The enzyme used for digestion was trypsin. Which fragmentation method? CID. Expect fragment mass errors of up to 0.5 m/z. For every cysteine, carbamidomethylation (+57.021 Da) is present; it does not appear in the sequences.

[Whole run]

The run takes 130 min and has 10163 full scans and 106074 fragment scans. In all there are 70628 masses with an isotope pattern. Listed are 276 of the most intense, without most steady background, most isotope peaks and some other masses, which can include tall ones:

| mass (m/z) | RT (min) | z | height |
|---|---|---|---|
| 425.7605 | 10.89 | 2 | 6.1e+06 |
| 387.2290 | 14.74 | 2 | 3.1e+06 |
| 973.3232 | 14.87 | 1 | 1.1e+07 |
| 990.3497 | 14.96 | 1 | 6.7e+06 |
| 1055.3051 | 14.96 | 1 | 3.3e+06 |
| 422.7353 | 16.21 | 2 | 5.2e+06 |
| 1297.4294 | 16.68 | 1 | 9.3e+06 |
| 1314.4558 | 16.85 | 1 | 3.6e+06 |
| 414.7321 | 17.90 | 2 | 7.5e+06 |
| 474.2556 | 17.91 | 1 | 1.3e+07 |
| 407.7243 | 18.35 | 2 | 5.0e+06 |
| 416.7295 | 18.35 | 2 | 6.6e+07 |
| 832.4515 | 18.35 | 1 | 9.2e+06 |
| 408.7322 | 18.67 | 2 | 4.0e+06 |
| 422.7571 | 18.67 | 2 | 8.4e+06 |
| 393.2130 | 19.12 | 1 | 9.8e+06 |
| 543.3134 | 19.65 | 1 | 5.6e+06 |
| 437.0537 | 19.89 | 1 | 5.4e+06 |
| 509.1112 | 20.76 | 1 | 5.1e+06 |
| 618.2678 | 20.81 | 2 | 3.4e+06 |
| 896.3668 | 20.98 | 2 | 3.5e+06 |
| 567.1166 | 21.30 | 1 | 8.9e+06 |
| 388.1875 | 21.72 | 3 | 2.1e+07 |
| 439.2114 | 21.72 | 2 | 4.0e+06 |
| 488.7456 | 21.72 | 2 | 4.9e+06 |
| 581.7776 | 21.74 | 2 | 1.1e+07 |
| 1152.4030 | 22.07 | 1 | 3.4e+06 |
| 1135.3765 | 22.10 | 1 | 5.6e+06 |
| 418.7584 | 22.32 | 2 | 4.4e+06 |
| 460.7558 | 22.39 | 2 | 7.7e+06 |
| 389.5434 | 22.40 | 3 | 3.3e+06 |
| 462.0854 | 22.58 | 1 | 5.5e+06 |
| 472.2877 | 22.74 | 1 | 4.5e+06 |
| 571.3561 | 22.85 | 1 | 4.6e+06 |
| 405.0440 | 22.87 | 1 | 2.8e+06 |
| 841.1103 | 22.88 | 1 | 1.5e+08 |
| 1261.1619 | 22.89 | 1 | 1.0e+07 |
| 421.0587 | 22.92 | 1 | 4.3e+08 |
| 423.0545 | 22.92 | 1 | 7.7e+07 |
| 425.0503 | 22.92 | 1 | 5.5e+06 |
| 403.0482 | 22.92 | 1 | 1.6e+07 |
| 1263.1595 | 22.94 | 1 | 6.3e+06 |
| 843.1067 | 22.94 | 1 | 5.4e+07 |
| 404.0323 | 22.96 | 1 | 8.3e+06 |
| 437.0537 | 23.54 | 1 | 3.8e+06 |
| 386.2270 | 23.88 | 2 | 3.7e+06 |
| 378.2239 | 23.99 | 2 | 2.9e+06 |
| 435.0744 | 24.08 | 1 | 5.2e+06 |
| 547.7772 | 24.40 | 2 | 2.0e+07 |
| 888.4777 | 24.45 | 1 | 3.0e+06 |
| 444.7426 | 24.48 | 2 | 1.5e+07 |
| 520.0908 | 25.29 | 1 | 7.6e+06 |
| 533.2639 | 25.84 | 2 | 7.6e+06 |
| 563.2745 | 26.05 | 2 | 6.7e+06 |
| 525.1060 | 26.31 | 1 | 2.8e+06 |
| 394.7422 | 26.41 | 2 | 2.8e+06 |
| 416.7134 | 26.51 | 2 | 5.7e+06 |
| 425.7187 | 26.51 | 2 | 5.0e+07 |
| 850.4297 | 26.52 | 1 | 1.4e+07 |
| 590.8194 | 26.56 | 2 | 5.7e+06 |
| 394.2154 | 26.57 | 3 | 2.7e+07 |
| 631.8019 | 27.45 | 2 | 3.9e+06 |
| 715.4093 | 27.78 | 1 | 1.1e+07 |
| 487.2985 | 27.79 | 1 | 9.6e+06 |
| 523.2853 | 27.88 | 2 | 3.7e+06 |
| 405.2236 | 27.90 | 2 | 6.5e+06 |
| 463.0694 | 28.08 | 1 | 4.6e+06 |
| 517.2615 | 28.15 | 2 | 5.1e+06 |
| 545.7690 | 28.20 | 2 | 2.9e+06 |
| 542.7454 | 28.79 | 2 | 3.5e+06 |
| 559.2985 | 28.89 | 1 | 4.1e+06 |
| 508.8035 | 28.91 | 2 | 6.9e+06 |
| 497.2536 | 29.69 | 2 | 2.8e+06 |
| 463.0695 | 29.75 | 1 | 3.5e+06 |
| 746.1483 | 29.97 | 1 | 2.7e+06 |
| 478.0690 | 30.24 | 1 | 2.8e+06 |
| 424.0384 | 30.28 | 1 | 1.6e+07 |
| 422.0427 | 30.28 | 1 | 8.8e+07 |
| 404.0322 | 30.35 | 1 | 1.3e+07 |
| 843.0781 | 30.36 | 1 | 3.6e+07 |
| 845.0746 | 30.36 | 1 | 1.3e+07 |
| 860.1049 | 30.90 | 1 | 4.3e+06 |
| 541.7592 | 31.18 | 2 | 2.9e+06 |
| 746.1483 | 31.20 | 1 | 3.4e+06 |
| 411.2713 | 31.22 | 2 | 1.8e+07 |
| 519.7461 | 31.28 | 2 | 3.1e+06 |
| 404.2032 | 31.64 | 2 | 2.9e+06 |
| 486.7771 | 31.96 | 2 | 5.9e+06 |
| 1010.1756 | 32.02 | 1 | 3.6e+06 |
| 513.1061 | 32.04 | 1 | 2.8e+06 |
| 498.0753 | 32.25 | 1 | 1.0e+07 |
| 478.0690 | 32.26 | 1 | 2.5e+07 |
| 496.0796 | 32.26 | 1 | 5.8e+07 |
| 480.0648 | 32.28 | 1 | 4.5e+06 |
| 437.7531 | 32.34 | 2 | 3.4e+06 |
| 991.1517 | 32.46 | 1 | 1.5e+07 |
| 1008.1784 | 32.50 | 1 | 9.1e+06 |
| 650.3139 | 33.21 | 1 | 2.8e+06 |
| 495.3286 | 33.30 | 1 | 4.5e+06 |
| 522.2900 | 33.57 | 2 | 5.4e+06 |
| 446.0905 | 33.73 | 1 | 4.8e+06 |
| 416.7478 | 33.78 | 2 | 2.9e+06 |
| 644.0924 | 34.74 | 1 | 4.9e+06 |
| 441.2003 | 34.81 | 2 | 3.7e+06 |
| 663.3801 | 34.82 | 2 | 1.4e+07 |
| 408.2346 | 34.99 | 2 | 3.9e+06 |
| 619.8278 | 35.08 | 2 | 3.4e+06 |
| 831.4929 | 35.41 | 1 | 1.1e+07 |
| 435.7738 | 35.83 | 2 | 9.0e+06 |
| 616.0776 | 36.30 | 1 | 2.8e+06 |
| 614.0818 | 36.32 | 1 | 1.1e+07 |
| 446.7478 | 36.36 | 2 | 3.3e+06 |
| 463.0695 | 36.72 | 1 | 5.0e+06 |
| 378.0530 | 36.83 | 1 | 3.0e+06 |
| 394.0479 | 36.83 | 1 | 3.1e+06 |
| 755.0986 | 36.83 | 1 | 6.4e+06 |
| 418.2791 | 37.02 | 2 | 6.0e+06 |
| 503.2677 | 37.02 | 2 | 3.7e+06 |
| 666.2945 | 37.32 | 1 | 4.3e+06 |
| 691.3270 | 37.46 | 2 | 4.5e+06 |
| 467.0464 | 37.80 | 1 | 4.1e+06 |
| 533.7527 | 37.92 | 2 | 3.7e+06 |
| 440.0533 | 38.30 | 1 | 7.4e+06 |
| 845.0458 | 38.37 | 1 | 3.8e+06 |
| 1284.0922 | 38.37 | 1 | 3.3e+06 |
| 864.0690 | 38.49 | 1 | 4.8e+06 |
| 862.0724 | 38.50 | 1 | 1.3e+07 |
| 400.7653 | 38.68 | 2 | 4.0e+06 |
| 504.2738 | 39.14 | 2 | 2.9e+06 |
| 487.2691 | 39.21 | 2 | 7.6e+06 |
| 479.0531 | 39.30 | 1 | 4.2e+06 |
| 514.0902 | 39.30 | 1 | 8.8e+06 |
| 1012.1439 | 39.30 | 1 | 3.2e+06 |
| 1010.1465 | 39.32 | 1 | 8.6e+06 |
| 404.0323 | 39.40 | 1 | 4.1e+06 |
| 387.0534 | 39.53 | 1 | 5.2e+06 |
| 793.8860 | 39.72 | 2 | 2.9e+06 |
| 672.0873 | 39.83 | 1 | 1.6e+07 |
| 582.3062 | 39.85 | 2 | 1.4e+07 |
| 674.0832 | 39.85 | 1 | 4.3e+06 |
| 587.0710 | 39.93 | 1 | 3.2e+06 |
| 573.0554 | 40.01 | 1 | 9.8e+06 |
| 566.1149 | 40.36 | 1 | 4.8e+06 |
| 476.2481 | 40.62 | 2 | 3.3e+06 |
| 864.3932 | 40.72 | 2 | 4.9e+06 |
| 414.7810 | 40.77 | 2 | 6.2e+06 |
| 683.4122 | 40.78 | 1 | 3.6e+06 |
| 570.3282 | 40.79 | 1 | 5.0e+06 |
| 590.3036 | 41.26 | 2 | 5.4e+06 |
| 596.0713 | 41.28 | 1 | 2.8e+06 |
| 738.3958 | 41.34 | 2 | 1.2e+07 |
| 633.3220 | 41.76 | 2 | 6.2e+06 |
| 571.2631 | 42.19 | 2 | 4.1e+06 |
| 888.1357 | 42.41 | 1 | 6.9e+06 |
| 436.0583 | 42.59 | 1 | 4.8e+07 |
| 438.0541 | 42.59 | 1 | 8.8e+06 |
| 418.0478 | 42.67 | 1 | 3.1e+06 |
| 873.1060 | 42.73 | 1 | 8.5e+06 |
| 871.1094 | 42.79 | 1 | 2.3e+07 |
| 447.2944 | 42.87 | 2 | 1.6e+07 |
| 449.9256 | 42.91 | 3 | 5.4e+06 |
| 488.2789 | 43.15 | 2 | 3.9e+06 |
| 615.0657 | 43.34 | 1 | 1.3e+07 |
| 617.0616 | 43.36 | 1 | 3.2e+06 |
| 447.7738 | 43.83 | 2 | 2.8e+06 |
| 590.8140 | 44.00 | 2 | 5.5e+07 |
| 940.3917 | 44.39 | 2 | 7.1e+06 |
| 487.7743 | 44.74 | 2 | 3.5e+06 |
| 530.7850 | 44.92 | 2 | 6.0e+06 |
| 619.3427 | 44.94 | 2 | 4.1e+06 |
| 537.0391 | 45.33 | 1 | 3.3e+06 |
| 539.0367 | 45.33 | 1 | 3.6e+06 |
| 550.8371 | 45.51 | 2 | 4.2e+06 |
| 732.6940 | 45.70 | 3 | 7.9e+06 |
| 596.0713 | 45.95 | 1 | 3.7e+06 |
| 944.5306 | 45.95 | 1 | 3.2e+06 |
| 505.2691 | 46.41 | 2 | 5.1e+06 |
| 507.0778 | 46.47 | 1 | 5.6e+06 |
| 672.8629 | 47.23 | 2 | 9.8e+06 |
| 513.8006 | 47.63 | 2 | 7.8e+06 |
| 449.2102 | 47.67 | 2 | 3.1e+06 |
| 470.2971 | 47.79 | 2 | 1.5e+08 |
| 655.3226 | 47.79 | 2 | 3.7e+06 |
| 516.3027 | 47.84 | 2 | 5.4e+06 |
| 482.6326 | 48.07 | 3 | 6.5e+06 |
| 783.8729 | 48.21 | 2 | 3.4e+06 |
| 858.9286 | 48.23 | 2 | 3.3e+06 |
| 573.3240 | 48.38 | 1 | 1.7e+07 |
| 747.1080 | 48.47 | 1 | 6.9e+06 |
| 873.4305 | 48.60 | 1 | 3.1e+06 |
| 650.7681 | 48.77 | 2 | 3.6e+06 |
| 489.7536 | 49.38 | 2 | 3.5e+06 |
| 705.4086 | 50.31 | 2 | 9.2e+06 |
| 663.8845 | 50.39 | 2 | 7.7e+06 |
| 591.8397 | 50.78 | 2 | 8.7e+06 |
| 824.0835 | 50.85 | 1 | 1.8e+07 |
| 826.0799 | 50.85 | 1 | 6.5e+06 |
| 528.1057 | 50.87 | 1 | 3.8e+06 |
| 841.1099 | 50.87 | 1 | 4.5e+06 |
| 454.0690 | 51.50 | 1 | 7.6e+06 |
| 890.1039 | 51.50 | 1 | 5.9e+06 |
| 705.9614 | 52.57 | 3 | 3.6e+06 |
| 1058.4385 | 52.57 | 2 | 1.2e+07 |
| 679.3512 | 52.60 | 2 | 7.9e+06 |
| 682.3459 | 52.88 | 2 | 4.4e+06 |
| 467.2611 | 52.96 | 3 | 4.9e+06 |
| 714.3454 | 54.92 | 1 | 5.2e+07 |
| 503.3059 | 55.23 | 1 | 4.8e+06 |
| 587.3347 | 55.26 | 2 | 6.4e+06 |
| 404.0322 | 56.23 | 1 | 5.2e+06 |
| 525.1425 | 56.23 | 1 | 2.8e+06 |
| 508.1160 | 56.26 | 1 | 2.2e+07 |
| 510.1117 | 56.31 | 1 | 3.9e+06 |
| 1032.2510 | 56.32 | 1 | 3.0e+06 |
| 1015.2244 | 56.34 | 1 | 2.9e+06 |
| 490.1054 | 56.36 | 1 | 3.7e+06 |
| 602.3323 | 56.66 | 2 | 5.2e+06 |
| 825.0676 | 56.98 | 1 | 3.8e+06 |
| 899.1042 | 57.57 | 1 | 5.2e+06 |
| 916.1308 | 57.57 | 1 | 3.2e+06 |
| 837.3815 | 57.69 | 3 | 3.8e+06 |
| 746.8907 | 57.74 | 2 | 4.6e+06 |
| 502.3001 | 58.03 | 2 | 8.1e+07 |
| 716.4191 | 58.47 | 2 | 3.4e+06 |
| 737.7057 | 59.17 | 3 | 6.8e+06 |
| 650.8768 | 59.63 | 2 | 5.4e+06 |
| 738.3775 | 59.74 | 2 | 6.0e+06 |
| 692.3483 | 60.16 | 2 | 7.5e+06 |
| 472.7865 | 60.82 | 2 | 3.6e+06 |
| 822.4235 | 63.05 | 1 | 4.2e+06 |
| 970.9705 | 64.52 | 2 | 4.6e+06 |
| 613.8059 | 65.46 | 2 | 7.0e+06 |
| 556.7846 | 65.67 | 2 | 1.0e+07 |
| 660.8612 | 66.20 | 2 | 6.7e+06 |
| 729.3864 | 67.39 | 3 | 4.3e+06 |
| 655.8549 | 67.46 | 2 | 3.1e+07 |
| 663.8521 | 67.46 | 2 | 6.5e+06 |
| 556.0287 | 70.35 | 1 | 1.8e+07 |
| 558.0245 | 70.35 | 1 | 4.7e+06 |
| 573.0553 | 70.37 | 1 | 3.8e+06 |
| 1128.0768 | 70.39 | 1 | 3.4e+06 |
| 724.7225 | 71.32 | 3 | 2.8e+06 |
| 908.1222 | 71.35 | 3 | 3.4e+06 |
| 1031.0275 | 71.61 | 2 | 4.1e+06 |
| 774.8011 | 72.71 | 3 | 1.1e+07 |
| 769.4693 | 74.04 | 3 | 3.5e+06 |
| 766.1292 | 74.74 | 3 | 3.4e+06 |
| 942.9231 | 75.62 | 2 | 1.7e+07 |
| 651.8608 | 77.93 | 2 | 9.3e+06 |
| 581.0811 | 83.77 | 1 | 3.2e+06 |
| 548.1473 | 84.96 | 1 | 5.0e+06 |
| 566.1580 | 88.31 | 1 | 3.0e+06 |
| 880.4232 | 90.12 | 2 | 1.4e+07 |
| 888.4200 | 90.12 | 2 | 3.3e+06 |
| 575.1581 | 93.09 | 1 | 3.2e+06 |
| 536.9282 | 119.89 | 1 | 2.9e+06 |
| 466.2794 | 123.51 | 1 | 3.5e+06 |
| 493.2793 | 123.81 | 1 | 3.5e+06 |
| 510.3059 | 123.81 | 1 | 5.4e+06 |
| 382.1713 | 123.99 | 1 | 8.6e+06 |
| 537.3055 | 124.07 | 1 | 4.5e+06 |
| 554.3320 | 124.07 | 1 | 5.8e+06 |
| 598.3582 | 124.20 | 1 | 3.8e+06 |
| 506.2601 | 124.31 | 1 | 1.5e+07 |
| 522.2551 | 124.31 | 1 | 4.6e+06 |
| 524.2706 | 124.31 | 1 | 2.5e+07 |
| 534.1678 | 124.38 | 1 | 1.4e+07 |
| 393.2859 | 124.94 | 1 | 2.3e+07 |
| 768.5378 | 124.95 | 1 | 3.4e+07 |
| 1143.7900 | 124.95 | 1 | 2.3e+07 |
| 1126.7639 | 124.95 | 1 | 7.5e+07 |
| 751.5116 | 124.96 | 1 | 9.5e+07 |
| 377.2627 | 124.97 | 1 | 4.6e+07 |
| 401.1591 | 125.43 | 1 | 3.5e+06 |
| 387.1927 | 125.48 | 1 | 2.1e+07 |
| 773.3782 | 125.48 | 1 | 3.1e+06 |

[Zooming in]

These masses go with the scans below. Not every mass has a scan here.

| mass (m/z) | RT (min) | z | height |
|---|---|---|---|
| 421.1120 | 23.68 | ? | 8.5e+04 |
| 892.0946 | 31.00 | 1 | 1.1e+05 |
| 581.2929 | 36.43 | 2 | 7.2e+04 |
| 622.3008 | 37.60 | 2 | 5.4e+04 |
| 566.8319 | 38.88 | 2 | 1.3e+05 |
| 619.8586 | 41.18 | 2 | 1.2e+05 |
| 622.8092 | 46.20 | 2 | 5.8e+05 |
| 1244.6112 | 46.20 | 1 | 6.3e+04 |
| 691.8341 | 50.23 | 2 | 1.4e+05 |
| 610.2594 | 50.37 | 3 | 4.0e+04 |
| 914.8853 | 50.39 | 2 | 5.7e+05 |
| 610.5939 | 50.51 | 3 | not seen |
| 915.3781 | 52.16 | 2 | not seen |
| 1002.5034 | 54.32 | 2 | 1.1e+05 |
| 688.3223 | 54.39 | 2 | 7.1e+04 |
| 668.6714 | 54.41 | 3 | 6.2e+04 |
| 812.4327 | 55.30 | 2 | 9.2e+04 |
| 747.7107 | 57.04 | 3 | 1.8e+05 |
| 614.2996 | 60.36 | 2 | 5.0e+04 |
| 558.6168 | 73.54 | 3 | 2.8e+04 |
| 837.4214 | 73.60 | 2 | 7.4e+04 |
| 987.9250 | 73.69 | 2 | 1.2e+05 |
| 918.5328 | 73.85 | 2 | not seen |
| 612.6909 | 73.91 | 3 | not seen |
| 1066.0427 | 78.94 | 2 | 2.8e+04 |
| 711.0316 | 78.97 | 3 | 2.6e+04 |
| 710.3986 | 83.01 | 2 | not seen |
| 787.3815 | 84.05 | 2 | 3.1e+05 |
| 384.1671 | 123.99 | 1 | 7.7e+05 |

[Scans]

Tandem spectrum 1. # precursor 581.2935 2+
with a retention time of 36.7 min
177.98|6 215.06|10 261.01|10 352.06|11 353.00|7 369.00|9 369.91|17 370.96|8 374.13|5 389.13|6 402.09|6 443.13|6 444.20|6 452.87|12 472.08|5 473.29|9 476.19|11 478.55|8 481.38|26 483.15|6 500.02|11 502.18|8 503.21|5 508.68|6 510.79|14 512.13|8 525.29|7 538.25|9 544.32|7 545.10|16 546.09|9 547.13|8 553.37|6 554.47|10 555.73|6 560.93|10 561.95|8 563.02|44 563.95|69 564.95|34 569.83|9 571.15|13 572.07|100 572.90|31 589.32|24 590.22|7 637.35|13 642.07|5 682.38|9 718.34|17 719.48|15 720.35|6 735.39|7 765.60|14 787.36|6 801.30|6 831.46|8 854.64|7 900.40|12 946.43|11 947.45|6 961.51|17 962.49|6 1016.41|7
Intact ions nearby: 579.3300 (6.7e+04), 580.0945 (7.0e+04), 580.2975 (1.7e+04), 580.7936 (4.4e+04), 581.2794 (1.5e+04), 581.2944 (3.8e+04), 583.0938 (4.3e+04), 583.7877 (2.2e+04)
Possible sequences:
1. VDDLESQLNK as its M+1 isotope | 99%
Peak annotations:
- 261.01: y2
- 374.13: y3
- 502.18: y4
- 589.32: y5
- 718.34: y6
- 831.46: y7
- 946.43: y8
- 215.06: b2
- 443.13: b4
- 787.36: b7
- 900.40: b8
- 572.07: p-H2O 2+
- 590.22: y5 iso1
- 947.45: y8 iso1

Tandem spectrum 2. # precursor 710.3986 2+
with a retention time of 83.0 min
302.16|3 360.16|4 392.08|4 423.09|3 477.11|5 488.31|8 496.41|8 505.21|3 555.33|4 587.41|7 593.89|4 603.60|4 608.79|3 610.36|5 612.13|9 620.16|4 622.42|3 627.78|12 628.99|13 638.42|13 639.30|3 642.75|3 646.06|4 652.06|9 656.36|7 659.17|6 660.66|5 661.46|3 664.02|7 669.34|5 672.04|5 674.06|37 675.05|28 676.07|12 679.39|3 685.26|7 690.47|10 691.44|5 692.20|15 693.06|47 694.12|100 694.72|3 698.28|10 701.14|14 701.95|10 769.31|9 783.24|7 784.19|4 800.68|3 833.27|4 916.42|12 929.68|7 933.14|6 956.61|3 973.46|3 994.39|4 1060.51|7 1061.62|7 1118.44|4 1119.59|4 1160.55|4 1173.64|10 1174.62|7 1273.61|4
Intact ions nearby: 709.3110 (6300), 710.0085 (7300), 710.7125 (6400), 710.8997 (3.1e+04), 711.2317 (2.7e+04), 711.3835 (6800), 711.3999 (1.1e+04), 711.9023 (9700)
Possible sequences:
1. FVLMENVVDILK | 90%
Peak annotations:
- 488.31: y4
- 587.41: y5
- 929.68: y8
- 1060.51: y9
- 1173.64: y10
- 360.16: b3
- 1160.55: b10
- 1273.61: b11
- 669.34: y6-NH3
- 1174.62: y10 iso1

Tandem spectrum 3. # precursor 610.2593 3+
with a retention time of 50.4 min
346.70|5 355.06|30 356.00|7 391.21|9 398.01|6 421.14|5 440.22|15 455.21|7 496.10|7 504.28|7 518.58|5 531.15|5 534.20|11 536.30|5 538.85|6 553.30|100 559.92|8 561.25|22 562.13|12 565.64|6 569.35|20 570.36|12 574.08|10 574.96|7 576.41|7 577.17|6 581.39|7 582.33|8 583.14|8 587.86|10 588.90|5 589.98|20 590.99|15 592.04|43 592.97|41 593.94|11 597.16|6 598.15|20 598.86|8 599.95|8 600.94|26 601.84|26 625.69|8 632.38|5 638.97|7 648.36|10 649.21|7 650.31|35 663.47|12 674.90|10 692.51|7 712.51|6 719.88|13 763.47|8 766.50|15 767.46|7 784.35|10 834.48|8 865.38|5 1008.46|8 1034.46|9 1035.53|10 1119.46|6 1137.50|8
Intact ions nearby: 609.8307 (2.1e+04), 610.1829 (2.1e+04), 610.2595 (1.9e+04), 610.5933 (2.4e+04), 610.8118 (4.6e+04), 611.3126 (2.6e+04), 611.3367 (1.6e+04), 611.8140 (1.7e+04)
Possible sequences:
1. YDALADGDDNSMGLESR | 99%
Peak annotations:
- 391.21: y3
- 504.28: y4
- 561.25: y5
- 692.51: y6
- 346.70: y6 2+
- 1008.46: y9
- 648.36: y12 2+
- 534.20: b5
- 1137.50: b11
- 569.35: b11 2+
- 663.47: b13 2+
- 719.88: b14 2+
- 784.35: b15 2+
- 553.30: y10-H2O 2+
- 674.90: y13-H2O 2+
- 1119.46: b11-H2O
- 625.69: b12-H2O 2+

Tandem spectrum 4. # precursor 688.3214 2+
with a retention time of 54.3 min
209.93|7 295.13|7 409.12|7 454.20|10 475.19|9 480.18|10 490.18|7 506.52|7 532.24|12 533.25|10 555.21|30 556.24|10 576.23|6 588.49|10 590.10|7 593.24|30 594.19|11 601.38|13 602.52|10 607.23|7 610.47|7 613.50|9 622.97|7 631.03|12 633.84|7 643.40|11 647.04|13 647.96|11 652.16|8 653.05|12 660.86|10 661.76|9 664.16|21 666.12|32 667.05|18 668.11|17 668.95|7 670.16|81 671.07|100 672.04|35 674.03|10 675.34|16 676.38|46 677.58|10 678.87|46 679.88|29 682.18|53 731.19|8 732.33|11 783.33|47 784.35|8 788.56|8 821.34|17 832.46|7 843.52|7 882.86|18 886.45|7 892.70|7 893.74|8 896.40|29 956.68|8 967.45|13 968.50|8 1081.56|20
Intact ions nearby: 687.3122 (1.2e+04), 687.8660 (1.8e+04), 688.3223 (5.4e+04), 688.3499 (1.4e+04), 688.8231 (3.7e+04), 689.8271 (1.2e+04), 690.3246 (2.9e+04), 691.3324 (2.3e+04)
Possible sequences:
1. MYNALVETCFK | 99%
Peak annotations:
- 454.20: y3
- 555.21: y4
- 783.33: y6
- 896.40: y7
- 967.45: y8
- 1081.56: y9
- 622.97: y10 2+
- 295.13: b2
- 409.12: b3
- 480.18: b4
- 593.24: b5
- 821.34: b7
- 576.23: b5-NH3
- 675.34: b6-NH3
- 678.87: p-H2O 2+
- 556.24: y4 iso1
- 594.19: b5 iso1
- 784.35: y6 iso1
- 968.50: y8 iso1

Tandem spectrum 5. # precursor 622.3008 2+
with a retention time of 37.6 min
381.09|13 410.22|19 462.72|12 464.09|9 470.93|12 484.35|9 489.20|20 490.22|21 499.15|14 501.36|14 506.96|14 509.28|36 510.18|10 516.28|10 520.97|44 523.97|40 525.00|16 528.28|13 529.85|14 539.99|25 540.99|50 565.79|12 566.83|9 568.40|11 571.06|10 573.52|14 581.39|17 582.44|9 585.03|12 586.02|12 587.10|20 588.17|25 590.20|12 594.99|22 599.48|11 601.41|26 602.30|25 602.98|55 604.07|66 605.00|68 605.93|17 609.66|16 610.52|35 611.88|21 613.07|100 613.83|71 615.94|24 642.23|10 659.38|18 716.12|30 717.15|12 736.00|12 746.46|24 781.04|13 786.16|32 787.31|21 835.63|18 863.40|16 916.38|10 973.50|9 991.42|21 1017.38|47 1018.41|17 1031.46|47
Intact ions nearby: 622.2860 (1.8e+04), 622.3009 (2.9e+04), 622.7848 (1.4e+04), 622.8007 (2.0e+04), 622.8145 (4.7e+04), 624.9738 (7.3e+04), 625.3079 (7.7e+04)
Possible sequences:
1. LITEADGYQPH | 99%
Peak annotations:
- 381.09: y3
- 716.12: y6
- 787.31: y7
- 916.38: y8
- 1017.38: y9
- 509.28: y9 2+
- 565.79: y10 2+
- 528.28: b5
- 863.40: b8
- 991.42: b9
- 613.07: p-H2O 2+
- 717.15: y6 iso1
- 1018.41: y9 iso1

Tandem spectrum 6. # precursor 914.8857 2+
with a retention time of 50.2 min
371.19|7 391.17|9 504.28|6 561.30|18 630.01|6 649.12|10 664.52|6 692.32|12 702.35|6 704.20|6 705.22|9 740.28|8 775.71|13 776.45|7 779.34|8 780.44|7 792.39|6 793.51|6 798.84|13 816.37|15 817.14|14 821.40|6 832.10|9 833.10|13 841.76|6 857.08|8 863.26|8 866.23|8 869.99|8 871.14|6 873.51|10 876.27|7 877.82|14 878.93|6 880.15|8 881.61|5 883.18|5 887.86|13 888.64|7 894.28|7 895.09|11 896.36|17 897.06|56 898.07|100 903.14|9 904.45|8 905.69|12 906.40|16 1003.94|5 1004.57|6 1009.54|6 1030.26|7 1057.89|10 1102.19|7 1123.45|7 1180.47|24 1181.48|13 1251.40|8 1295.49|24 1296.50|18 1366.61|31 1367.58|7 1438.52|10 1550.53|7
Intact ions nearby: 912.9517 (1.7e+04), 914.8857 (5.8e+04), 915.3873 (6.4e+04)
Same neutral mass as scan 3, in a different charge state and at about the same time. Recurring here: that scan's y3, y4, y5 and y6.
Possible sequences:
1. YDALADGDDNSMGLESR | 99%
Peak annotations:
- 391.17: y3
- 504.28: y4
- 561.30: y5
- 692.32: y6
- 779.34: y7
- 1123.45: y10
- 1180.47: y11
- 1295.49: y12
- 1366.61: y13
- 740.28: y14 2+
- 649.12: b6
- 821.40: b8
- 1438.52: b14
- 1251.40: b12-NH3
- 1550.53: b15-NH3
- 905.69: p-H2O 2+
- 1181.48: y11 iso1
- 1296.50: y12 iso1
- 1367.58: y13 iso1

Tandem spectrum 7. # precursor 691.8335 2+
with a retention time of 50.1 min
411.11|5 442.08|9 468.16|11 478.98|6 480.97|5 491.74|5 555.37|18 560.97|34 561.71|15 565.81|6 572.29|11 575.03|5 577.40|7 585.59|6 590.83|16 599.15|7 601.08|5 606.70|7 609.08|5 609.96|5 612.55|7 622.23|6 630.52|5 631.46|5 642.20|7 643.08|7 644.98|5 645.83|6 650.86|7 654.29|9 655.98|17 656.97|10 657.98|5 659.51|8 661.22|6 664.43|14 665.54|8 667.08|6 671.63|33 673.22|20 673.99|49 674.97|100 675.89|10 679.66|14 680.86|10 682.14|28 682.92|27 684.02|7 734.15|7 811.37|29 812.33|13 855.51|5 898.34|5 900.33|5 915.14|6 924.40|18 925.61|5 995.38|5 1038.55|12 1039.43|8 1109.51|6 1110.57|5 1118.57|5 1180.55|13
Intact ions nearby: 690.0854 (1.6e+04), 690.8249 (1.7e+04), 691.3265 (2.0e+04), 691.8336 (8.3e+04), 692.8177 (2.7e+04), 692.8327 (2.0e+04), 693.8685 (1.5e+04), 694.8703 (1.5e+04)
Possible sequences:
1. AMAANLDDLGYTK | 99%
Peak annotations:
- 411.11: y3
- 468.16: y4
- 811.37: y7
- 924.40: y8
- 1038.55: y9
- 1109.51: y10
- 1180.55: y11
- 590.83: y11 2+
- 572.29: b6
- 442.08: b5-NH3
- 898.34: b9-NH3
- 812.33: y7 iso1
- 1039.43: y9 iso1
- 1110.57: y10 iso1

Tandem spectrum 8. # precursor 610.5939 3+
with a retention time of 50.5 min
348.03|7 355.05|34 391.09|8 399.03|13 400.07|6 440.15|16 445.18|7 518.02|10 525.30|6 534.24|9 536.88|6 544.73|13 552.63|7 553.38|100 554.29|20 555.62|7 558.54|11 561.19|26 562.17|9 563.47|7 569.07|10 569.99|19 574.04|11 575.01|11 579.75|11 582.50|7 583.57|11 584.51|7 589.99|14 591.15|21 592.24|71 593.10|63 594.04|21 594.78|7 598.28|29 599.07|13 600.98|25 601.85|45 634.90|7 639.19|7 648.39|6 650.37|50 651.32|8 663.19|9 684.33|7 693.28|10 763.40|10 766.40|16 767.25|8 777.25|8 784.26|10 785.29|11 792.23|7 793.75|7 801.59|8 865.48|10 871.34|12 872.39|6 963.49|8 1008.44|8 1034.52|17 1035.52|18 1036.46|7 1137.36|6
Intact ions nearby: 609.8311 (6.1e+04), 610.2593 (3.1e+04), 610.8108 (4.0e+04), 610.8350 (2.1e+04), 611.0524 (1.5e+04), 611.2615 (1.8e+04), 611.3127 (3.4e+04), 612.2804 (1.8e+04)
Possible sequences:
1. YDALADGDDNSMGLESR as its M+1 isotope | 90%
Peak annotations:
- 391.09: y3
- 561.19: y5
- 1008.44: y9
- 591.15: y11 2+
- 648.39: y12 2+
- 534.24: b5
- 1137.36: b11
- 569.07: b11 2+
- 634.90: b12 2+
- 663.19: b13 2+
- 784.26: b15 2+
- 553.38: y10-H2O 2+
- 445.18: b4-H2O

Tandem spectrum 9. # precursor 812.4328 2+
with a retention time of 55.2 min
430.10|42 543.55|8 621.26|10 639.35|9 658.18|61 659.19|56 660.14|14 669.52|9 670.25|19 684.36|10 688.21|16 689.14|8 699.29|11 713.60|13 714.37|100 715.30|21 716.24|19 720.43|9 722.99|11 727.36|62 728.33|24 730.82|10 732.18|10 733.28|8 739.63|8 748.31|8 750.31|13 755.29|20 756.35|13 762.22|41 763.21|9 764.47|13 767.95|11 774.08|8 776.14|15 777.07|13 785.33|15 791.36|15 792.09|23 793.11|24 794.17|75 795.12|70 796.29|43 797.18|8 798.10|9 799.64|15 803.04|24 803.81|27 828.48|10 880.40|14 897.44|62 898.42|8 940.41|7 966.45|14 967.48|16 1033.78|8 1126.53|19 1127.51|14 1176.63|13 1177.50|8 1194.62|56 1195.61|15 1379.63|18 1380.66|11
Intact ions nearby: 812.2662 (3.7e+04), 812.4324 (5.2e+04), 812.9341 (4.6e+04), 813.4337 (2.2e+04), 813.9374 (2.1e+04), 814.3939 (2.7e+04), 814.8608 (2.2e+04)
Possible sequences:
1. LAAELGENVPSLPEGK | 99%
Peak annotations:
- 430.10: y4
- 727.36: y7
- 940.41: y9
- 1126.53: y11
- 720.43: y14 2+
- 684.36: b7
- 897.44: b9
- 1194.62: b12
- 880.40: b9-NH3
- 1176.63: b12-H2O
- 966.45: a10
- 728.33: y7 iso1
- 898.42: b9 iso1
- 1127.51: y11 iso1
- 1177.50: b12-H2O iso1
- 1195.61: b12 iso1

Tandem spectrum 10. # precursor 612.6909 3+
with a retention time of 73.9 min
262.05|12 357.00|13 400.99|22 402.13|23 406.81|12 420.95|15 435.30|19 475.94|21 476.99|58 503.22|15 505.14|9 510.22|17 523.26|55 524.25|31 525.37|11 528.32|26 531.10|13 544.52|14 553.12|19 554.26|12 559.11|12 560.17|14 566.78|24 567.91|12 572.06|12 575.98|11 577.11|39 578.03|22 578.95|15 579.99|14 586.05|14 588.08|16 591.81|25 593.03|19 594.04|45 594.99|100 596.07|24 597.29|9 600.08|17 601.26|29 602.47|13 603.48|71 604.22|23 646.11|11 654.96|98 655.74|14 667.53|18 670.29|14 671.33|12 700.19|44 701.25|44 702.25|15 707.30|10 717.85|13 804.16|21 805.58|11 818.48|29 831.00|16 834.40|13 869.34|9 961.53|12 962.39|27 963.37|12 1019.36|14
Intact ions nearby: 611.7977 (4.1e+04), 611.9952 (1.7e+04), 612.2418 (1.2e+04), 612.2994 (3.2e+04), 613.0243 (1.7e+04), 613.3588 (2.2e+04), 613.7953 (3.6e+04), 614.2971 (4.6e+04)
Possible sequences:
1. TVTLIPGDGIGPLVTGAVR | 90%
Peak annotations:
- 402.13: y4
- 503.22: y5
- 435.30: y9 2+
- 654.96: y14 2+
- 818.48: y17 2+
- 528.32: b5
- 667.53: b14 2+
- 717.85: b15 2+

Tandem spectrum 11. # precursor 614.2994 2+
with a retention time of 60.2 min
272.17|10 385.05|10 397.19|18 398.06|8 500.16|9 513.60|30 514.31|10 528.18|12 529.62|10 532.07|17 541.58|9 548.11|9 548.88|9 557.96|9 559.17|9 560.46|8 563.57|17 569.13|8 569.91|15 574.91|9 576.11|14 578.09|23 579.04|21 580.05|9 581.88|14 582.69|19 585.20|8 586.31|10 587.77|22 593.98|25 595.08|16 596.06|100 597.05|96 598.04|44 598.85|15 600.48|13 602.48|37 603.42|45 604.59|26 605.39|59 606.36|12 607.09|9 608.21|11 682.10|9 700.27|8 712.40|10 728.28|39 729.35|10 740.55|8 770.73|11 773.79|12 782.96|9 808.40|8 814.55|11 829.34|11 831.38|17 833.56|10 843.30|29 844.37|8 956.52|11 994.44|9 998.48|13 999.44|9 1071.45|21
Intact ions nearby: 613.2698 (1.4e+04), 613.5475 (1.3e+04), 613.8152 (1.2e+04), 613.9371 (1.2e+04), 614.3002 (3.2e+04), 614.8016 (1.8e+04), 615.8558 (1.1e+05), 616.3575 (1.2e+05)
Possible sequences:
1. GVDLDSLMYSK | 95%
Peak annotations:
- 397.19: y3
- 528.18: y4
- 728.28: y6
- 843.30: y7
- 956.52: y8
- 1071.45: y9
- 272.17: b3
- 385.05: b4
- 500.16: b5
- 700.27: b7
- 831.38: b8
- 994.44: b9
- 569.13: b6-H2O
- 605.39: p-H2O 2+
- 729.35: y6 iso1
- 844.37: y7 iso1

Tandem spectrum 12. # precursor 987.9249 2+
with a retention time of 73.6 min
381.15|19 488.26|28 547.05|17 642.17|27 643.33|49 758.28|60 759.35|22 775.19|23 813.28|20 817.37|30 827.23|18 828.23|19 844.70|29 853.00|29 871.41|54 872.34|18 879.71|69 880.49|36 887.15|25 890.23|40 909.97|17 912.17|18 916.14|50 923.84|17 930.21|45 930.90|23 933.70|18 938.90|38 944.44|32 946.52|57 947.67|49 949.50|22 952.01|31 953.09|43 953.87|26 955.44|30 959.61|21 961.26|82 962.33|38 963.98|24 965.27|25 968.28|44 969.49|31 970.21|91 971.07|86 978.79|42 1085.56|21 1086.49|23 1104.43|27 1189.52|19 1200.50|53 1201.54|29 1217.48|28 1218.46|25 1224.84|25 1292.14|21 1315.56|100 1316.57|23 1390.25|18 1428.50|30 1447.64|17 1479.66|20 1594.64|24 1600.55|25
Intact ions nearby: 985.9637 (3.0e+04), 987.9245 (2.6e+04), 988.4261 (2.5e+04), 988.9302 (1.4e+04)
Possible sequences:
1. SEASGDLDDVDLDFDFSK | 99%
Peak annotations:
- 381.15: y3
- 643.33: y5
- 758.28: y6
- 871.41: y7
- 1085.56: y9
- 1200.50: y10
- 1315.56: y11
- 1428.50: y12
- 1600.55: y14
- 879.71: y16 2+
- 944.44: y17 2+
- 547.05: b6
- 775.19: b8
- 890.23: b9
- 1104.43: b11
- 1217.48: b12
- 1479.66: b14
- 1594.64: b15
- 642.17: b7-H2O
- 1189.52: a12
- 978.79: p-H2O 2+
- 759.35: y6 iso1
- 872.34: y7 iso1
- 1201.54: y10 iso1
- 1218.46: b12 iso1
- 1316.57: y11 iso1

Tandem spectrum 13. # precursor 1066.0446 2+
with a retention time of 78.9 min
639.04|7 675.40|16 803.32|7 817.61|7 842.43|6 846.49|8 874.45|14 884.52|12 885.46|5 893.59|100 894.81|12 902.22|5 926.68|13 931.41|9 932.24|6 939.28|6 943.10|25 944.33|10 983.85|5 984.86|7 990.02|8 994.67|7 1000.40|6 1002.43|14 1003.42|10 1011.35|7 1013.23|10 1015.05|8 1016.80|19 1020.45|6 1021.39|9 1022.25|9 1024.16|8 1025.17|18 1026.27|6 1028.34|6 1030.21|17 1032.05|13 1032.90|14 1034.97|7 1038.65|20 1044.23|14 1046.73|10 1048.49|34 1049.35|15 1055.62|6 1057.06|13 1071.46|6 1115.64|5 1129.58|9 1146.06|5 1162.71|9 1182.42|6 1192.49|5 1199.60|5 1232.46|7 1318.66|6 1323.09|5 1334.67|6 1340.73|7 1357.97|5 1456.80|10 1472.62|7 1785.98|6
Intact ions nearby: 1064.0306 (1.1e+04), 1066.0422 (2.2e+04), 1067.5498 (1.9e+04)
Possible sequences:
1. VFVPTDDELLQAQSNLWR | 99%
Peak annotations:
- 675.40: y5
- 803.32: y6
- 874.45: y7
- 1002.43: y8
- 1115.64: y9
- 1785.98: y15
- 893.59: y15 2+
- 943.10: y16 2+
- 1016.80: y17 2+
- 1129.58: b10
- 1456.80: b13
- 1340.73: y11-NH3
- 884.52: y15-H2O 2+
- 1057.06: p-H2O 2+
- 1003.42: y8 iso1

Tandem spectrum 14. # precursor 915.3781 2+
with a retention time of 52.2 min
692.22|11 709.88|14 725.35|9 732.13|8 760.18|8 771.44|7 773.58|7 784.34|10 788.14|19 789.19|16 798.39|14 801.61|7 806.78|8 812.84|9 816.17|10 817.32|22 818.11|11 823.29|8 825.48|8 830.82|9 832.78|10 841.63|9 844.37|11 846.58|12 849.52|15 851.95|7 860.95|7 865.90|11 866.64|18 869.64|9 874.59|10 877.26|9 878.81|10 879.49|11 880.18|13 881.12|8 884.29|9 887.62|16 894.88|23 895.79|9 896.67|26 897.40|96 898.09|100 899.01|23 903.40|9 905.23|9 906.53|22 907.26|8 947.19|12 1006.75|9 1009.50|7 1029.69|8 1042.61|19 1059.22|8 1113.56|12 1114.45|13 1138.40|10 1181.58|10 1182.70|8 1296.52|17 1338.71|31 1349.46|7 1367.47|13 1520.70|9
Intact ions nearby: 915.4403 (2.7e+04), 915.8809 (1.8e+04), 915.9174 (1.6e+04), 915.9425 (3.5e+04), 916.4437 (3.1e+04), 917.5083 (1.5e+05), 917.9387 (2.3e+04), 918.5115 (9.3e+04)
Possible sequences:
1. YDALADGDDN[Deamidated]SMGLESR | 80%
Peak annotations:
- 692.22: y6
- 1009.50: y9
- 1181.58: y11
- 1296.52: y12
- 1367.47: y13
- 1138.40: b11
- 1349.46: y13-H2O
- 906.53: p-H2O 2+
- 1182.70: y11 iso1

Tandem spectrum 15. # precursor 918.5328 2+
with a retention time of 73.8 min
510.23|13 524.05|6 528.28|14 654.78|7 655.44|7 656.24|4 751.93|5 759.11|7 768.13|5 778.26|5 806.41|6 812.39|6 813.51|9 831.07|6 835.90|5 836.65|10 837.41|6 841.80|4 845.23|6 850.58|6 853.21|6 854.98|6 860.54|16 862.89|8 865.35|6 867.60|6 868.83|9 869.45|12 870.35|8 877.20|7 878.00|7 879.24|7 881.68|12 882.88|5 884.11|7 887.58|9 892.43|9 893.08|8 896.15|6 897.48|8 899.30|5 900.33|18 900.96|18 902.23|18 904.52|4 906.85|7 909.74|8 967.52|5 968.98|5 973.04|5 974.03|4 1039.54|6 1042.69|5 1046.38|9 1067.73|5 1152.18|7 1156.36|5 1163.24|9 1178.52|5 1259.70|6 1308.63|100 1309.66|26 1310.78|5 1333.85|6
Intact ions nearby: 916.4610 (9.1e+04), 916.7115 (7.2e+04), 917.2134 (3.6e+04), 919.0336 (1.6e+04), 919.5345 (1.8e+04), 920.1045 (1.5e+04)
Possible sequences:
1. TVTLIPGDGIGPLVTGAVR | 90%
Peak annotations:
- 812.39: y8
- 869.45: y9
- 1039.54: y11
- 1308.63: y14
- 528.28: b5
- 967.52: b10
- 1333.85: b14
- 510.23: b5-H2O
- 909.74: p-H2O 2+
- 870.35: y9 iso1
- 1309.66: y14 iso1

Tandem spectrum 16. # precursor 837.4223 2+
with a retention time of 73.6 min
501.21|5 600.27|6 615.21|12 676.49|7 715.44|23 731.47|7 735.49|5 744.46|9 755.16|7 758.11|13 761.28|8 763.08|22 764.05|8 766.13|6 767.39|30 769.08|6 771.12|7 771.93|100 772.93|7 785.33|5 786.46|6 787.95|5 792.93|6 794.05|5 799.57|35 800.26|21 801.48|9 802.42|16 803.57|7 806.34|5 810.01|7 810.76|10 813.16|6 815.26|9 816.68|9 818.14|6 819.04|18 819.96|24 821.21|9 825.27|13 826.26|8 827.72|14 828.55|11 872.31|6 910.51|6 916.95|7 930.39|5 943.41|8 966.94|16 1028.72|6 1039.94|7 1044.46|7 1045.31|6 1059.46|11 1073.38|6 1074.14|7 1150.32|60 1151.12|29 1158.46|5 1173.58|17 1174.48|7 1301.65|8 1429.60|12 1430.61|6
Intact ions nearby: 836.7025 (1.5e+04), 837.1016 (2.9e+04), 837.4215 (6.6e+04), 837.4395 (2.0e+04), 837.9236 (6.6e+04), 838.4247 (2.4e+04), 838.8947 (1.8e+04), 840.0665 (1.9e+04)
Possible sequences:
1. EAPAFVEQATEQQIL | 90%
Peak annotations:
- 501.21: y4
- 731.47: y6
- 802.42: y7
- 930.39: y8
- 1059.46: y9
- 1158.46: y10
- 615.21: b6
- 744.46: b7
- 872.31: b8
- 943.41: b9
- 1044.46: b10
- 1173.58: b11
- 1301.65: b12
- 1429.60: b13
- 785.33: y7-NH3
- 803.57: y7 iso1
- 1174.48: b11 iso1
- 1430.61: b13 iso1

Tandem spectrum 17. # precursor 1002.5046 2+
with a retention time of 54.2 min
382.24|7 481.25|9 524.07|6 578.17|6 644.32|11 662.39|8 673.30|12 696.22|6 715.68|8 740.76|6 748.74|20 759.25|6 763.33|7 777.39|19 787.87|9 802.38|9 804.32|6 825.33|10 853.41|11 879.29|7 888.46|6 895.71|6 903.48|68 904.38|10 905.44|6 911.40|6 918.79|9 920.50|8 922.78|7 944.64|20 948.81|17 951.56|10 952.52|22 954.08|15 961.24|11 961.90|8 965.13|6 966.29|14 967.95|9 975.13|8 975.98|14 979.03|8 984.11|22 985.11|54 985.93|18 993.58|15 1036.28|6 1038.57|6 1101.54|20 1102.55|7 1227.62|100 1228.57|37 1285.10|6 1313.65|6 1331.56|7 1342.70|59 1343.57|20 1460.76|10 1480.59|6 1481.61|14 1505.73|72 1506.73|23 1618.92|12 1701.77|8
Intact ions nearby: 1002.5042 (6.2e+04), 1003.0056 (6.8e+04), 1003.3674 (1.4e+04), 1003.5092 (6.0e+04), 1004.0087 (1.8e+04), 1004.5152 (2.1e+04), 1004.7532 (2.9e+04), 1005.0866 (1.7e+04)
Possible sequences:
1. AQVSIYDPQVTEEQIQR | 99%
Peak annotations:
- 673.30: y5
- 802.38: y6
- 903.48: y7
- 1227.62: y10
- 1342.70: y11
- 1505.73: y12
- 1618.92: y13
- 853.41: y14 2+
- 662.39: b6
- 777.39: b7
- 1101.54: b10
- 1331.56: b12
- 1460.76: b13
- 1701.77: b15
- 481.25: b5-H2O
- 644.32: b6-H2O
- 759.25: b7-H2O
- 1313.65: b12-H2O
- 993.58: p-H2O 2+
- 904.38: y7 iso1
- 1102.55: b10 iso1
- 1228.57: y10 iso1
- 1343.57: y11 iso1
- 1506.73: y12 iso1

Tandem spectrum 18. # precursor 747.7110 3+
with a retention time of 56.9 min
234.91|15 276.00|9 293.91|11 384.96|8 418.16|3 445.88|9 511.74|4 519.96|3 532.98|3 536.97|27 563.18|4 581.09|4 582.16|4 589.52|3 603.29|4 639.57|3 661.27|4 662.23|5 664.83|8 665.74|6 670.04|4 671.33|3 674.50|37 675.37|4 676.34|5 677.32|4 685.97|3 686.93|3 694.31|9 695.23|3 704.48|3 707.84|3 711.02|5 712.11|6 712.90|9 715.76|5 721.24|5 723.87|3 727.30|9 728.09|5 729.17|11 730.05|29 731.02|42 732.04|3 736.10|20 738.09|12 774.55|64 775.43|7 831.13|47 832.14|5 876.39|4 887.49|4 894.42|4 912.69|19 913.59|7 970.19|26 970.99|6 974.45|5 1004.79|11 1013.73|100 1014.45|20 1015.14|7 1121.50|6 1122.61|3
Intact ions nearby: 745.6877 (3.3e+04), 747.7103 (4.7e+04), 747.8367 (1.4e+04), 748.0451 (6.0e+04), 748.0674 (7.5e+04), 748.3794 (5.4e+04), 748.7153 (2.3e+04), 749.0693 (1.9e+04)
Possible sequences:
1. SQSDYISIPVEGPYKPAAYR | 90%
Peak annotations:
- 384.96: y10 3+
- 674.50: y12 2+
- 731.02: y13 2+
- 774.55: y14 2+
- 831.13: y15 2+
- 912.69: y16 2+
- 970.19: y17 2+
- 1013.73: y18 2+
- 418.16: b4
- 581.09: b5
- 694.31: b6
- 894.42: b8
- 712.90: y19-H2O 3+
- 563.18: b5-H2O
- 876.39: b8-H2O
- 974.45: b9-NH3
- 536.97: b10-H2O 2+
- 695.23: b6 iso1

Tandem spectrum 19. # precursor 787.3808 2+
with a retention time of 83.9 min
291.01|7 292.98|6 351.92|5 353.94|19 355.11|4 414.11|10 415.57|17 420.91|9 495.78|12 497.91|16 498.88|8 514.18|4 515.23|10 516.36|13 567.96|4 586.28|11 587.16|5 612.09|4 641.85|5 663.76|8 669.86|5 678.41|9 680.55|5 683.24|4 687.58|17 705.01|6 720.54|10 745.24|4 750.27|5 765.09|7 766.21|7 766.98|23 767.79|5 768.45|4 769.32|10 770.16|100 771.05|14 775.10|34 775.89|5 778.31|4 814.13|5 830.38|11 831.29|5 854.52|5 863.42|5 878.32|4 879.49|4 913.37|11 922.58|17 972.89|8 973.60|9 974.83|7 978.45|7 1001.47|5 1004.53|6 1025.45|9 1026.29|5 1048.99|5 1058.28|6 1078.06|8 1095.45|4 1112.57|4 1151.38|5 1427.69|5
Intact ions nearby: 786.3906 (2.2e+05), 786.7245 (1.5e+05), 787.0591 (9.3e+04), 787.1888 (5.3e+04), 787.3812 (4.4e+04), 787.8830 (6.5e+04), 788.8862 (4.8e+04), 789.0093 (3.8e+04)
Possible sequences:
1. SIM[Oxidation]NSFINDIFEK | 90%
Peak annotations:
- 878.32: y7
- 1025.45: y8
- 1112.57: y9
- 687.58: y11 2+
- 1151.38: b10
- 1427.69: b12
- 1095.45: y9-NH3
- 678.41: b6-H2O or y11-H2O 2+
- 1026.29: y8 iso1

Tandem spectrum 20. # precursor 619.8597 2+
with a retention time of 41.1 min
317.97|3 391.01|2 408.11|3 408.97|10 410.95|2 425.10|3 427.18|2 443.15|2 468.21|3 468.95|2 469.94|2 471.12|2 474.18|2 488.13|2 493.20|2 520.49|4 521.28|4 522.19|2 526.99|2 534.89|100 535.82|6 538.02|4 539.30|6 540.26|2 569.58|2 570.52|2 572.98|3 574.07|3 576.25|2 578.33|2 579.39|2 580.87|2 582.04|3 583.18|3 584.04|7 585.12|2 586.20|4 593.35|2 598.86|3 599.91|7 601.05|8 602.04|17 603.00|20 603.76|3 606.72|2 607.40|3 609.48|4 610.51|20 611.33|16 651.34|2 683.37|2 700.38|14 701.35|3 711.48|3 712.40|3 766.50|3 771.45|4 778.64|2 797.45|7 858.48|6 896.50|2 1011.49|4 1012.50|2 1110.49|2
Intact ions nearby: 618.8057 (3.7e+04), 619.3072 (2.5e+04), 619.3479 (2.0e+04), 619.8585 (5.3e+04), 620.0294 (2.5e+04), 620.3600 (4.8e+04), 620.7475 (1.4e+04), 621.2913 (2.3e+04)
Possible sequences:
1. GIPLSAPAASQVK | 99%
Peak annotations:
- 700.38: y7
- 771.45: y8
- 858.48: y9
- 534.89: y11 2+
- 468.21: b5
- 539.30: b6
- 610.51: p-H2O 2+
- 540.26: b6 iso1
- 701.35: y7 iso1

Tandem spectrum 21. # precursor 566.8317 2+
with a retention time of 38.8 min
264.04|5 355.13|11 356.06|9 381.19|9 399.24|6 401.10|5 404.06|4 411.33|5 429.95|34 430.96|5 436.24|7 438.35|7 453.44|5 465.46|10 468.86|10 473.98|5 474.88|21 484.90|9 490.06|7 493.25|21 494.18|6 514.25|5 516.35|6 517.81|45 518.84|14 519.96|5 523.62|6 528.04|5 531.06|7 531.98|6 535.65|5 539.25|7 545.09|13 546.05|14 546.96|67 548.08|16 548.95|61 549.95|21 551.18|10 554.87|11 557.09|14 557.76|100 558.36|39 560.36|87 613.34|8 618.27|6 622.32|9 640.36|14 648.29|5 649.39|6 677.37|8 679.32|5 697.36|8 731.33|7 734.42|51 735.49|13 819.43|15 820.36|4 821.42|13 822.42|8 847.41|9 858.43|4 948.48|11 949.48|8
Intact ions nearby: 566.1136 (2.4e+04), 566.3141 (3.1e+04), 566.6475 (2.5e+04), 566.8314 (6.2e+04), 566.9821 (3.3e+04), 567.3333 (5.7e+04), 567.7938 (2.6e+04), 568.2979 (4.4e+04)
Possible sequences:
1. LATLGLAGSTTK | 99%
Peak annotations:
- 436.24: y4
- 493.25: y5
- 677.37: y7
- 734.42: y8
- 847.41: y9
- 948.48: y10
- 474.88: y10 2+
- 399.24: b4
- 640.36: b7
- 697.36: b8
- 381.19: b4-H2O
- 438.35: b5-H2O
- 622.32: b7-H2O
- 679.32: b8-H2O
- 557.76: p-H2O 2+
- 494.18: y5 iso1
- 735.49: y8 iso1
- 949.48: y10 iso1

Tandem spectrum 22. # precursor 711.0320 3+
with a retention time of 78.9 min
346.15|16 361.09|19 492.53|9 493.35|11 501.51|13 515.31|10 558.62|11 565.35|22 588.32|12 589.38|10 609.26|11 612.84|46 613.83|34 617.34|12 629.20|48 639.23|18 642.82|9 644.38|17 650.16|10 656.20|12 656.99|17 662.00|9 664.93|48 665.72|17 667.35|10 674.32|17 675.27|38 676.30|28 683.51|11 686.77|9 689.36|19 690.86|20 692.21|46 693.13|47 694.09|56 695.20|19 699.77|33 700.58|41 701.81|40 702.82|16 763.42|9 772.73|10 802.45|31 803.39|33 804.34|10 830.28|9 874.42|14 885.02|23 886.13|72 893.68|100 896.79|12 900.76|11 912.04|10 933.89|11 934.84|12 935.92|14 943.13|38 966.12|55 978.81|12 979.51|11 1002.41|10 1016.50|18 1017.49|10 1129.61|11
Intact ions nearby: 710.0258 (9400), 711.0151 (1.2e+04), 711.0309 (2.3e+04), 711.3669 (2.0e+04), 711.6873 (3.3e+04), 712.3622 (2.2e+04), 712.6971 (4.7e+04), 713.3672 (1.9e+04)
The same neutral mass as scan 13, in a different charge state and at about the same time. Recurring here: scan 13's b10, y5, y6, y7, y8, y15 2+ and y16 2+.
Possible sequences:
1. VFVPTDDELLQAQSNLWR | 99%
Peak annotations:
- 361.09: y2
- 588.32: y4
- 675.27: y5
- 803.39: y6
- 874.42: y7
- 1002.41: y8
- 558.62: y9 2+
- 893.68: y15 2+
- 943.13: y16 2+
- 346.15: b3
- 1129.61: b10
- 565.35: b10 2+
- 629.20: b11 2+
- 664.93: b12 2+
- 772.73: b14 2+
- 886.13: b16 2+
- 1016.50: b9 or y17 2+
- 804.34: y6 iso1

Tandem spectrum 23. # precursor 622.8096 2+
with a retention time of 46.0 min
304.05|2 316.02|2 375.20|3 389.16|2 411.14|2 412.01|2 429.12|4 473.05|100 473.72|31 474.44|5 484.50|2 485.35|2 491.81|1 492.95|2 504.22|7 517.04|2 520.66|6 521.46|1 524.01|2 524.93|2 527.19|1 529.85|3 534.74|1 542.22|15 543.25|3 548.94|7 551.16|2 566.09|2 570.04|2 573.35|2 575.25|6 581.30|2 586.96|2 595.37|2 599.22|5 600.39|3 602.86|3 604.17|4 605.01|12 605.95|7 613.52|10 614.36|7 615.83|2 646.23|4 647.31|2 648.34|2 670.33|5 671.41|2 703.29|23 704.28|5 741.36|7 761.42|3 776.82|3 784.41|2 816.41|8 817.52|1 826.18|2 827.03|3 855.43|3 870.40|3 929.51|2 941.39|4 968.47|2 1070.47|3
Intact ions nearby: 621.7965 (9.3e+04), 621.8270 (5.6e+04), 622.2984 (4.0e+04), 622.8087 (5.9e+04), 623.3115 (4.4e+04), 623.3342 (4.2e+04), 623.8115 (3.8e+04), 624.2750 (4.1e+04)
Possible sequences:
1. DAELLGAAEAER | 99%
Peak annotations:
- 375.20: y3
- 504.22: y4
- 575.25: y5
- 646.23: y6
- 703.29: y7
- 816.41: y8
- 929.51: y9
- 529.85: y10 2+
- 316.02: b3
- 429.12: b4
- 542.22: b5
- 599.22: b6
- 670.33: b7
- 741.36: b8
- 870.40: b9
- 941.39: b10
- 1070.47: b11
- 581.30: b6-H2O
- 613.52: p-H2O 2+
- 543.25: b5 iso1
- 647.31: y6 iso1
- 671.41: b7 iso1
- 704.28: y7 iso1
- 817.52: y8 iso1

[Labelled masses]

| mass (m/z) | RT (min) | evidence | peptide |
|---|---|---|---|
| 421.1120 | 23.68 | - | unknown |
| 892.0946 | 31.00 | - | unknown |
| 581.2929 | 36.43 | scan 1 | VDDLESQLNK as its M+1 isotope |
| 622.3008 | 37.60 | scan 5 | LITEADGYQPH |
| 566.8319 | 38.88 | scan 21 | LATLGLAGSTTK |
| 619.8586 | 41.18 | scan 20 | GIPLSAPAASQVK |
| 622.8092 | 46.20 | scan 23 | DAELLGAAEAER |
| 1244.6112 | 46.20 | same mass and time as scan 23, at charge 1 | DAELLGAAEAER |
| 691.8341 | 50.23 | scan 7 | AMAANLDDLGYTK |
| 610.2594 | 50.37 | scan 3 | YDALADGDDNSMGLESR |
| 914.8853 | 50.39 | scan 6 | YDALADGDDNSMGLESR |
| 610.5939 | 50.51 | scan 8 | YDALADGDDNSMGLESR as its M+1 isotope |
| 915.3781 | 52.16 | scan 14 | YDALADGDDN[Deamidated]SMGLESR (uncertain) |
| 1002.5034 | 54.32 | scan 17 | AQVSIYDPQVTEEQIQR |
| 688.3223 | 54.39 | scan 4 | MYNALVETCFK |
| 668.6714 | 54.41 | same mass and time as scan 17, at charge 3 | AQVSIYDPQVTEEQIQR |
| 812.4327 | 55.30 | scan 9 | LAAELGENVPSLPEGK |
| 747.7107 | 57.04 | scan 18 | SQSDYISIPVEGPYKPAAYR |
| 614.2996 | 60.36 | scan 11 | GVDLDSLMYSK |
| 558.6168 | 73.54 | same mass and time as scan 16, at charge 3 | EAPAFVEQATEQQIL |
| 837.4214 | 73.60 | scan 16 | EAPAFVEQATEQQIL |
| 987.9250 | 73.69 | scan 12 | SEASGDLDDVDLDFDFSK |
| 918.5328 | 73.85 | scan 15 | TVTLIPGDGIGPLVTGAVR |
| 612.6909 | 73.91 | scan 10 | TVTLIPGDGIGPLVTGAVR |
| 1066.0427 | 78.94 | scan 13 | VFVPTDDELLQAQSNLWR |
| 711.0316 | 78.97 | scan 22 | VFVPTDDELLQAQSNLWR |
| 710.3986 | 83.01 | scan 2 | FVLMENVVDILK |
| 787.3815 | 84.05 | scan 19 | SIM[Oxidation]NSFINDIFEK |
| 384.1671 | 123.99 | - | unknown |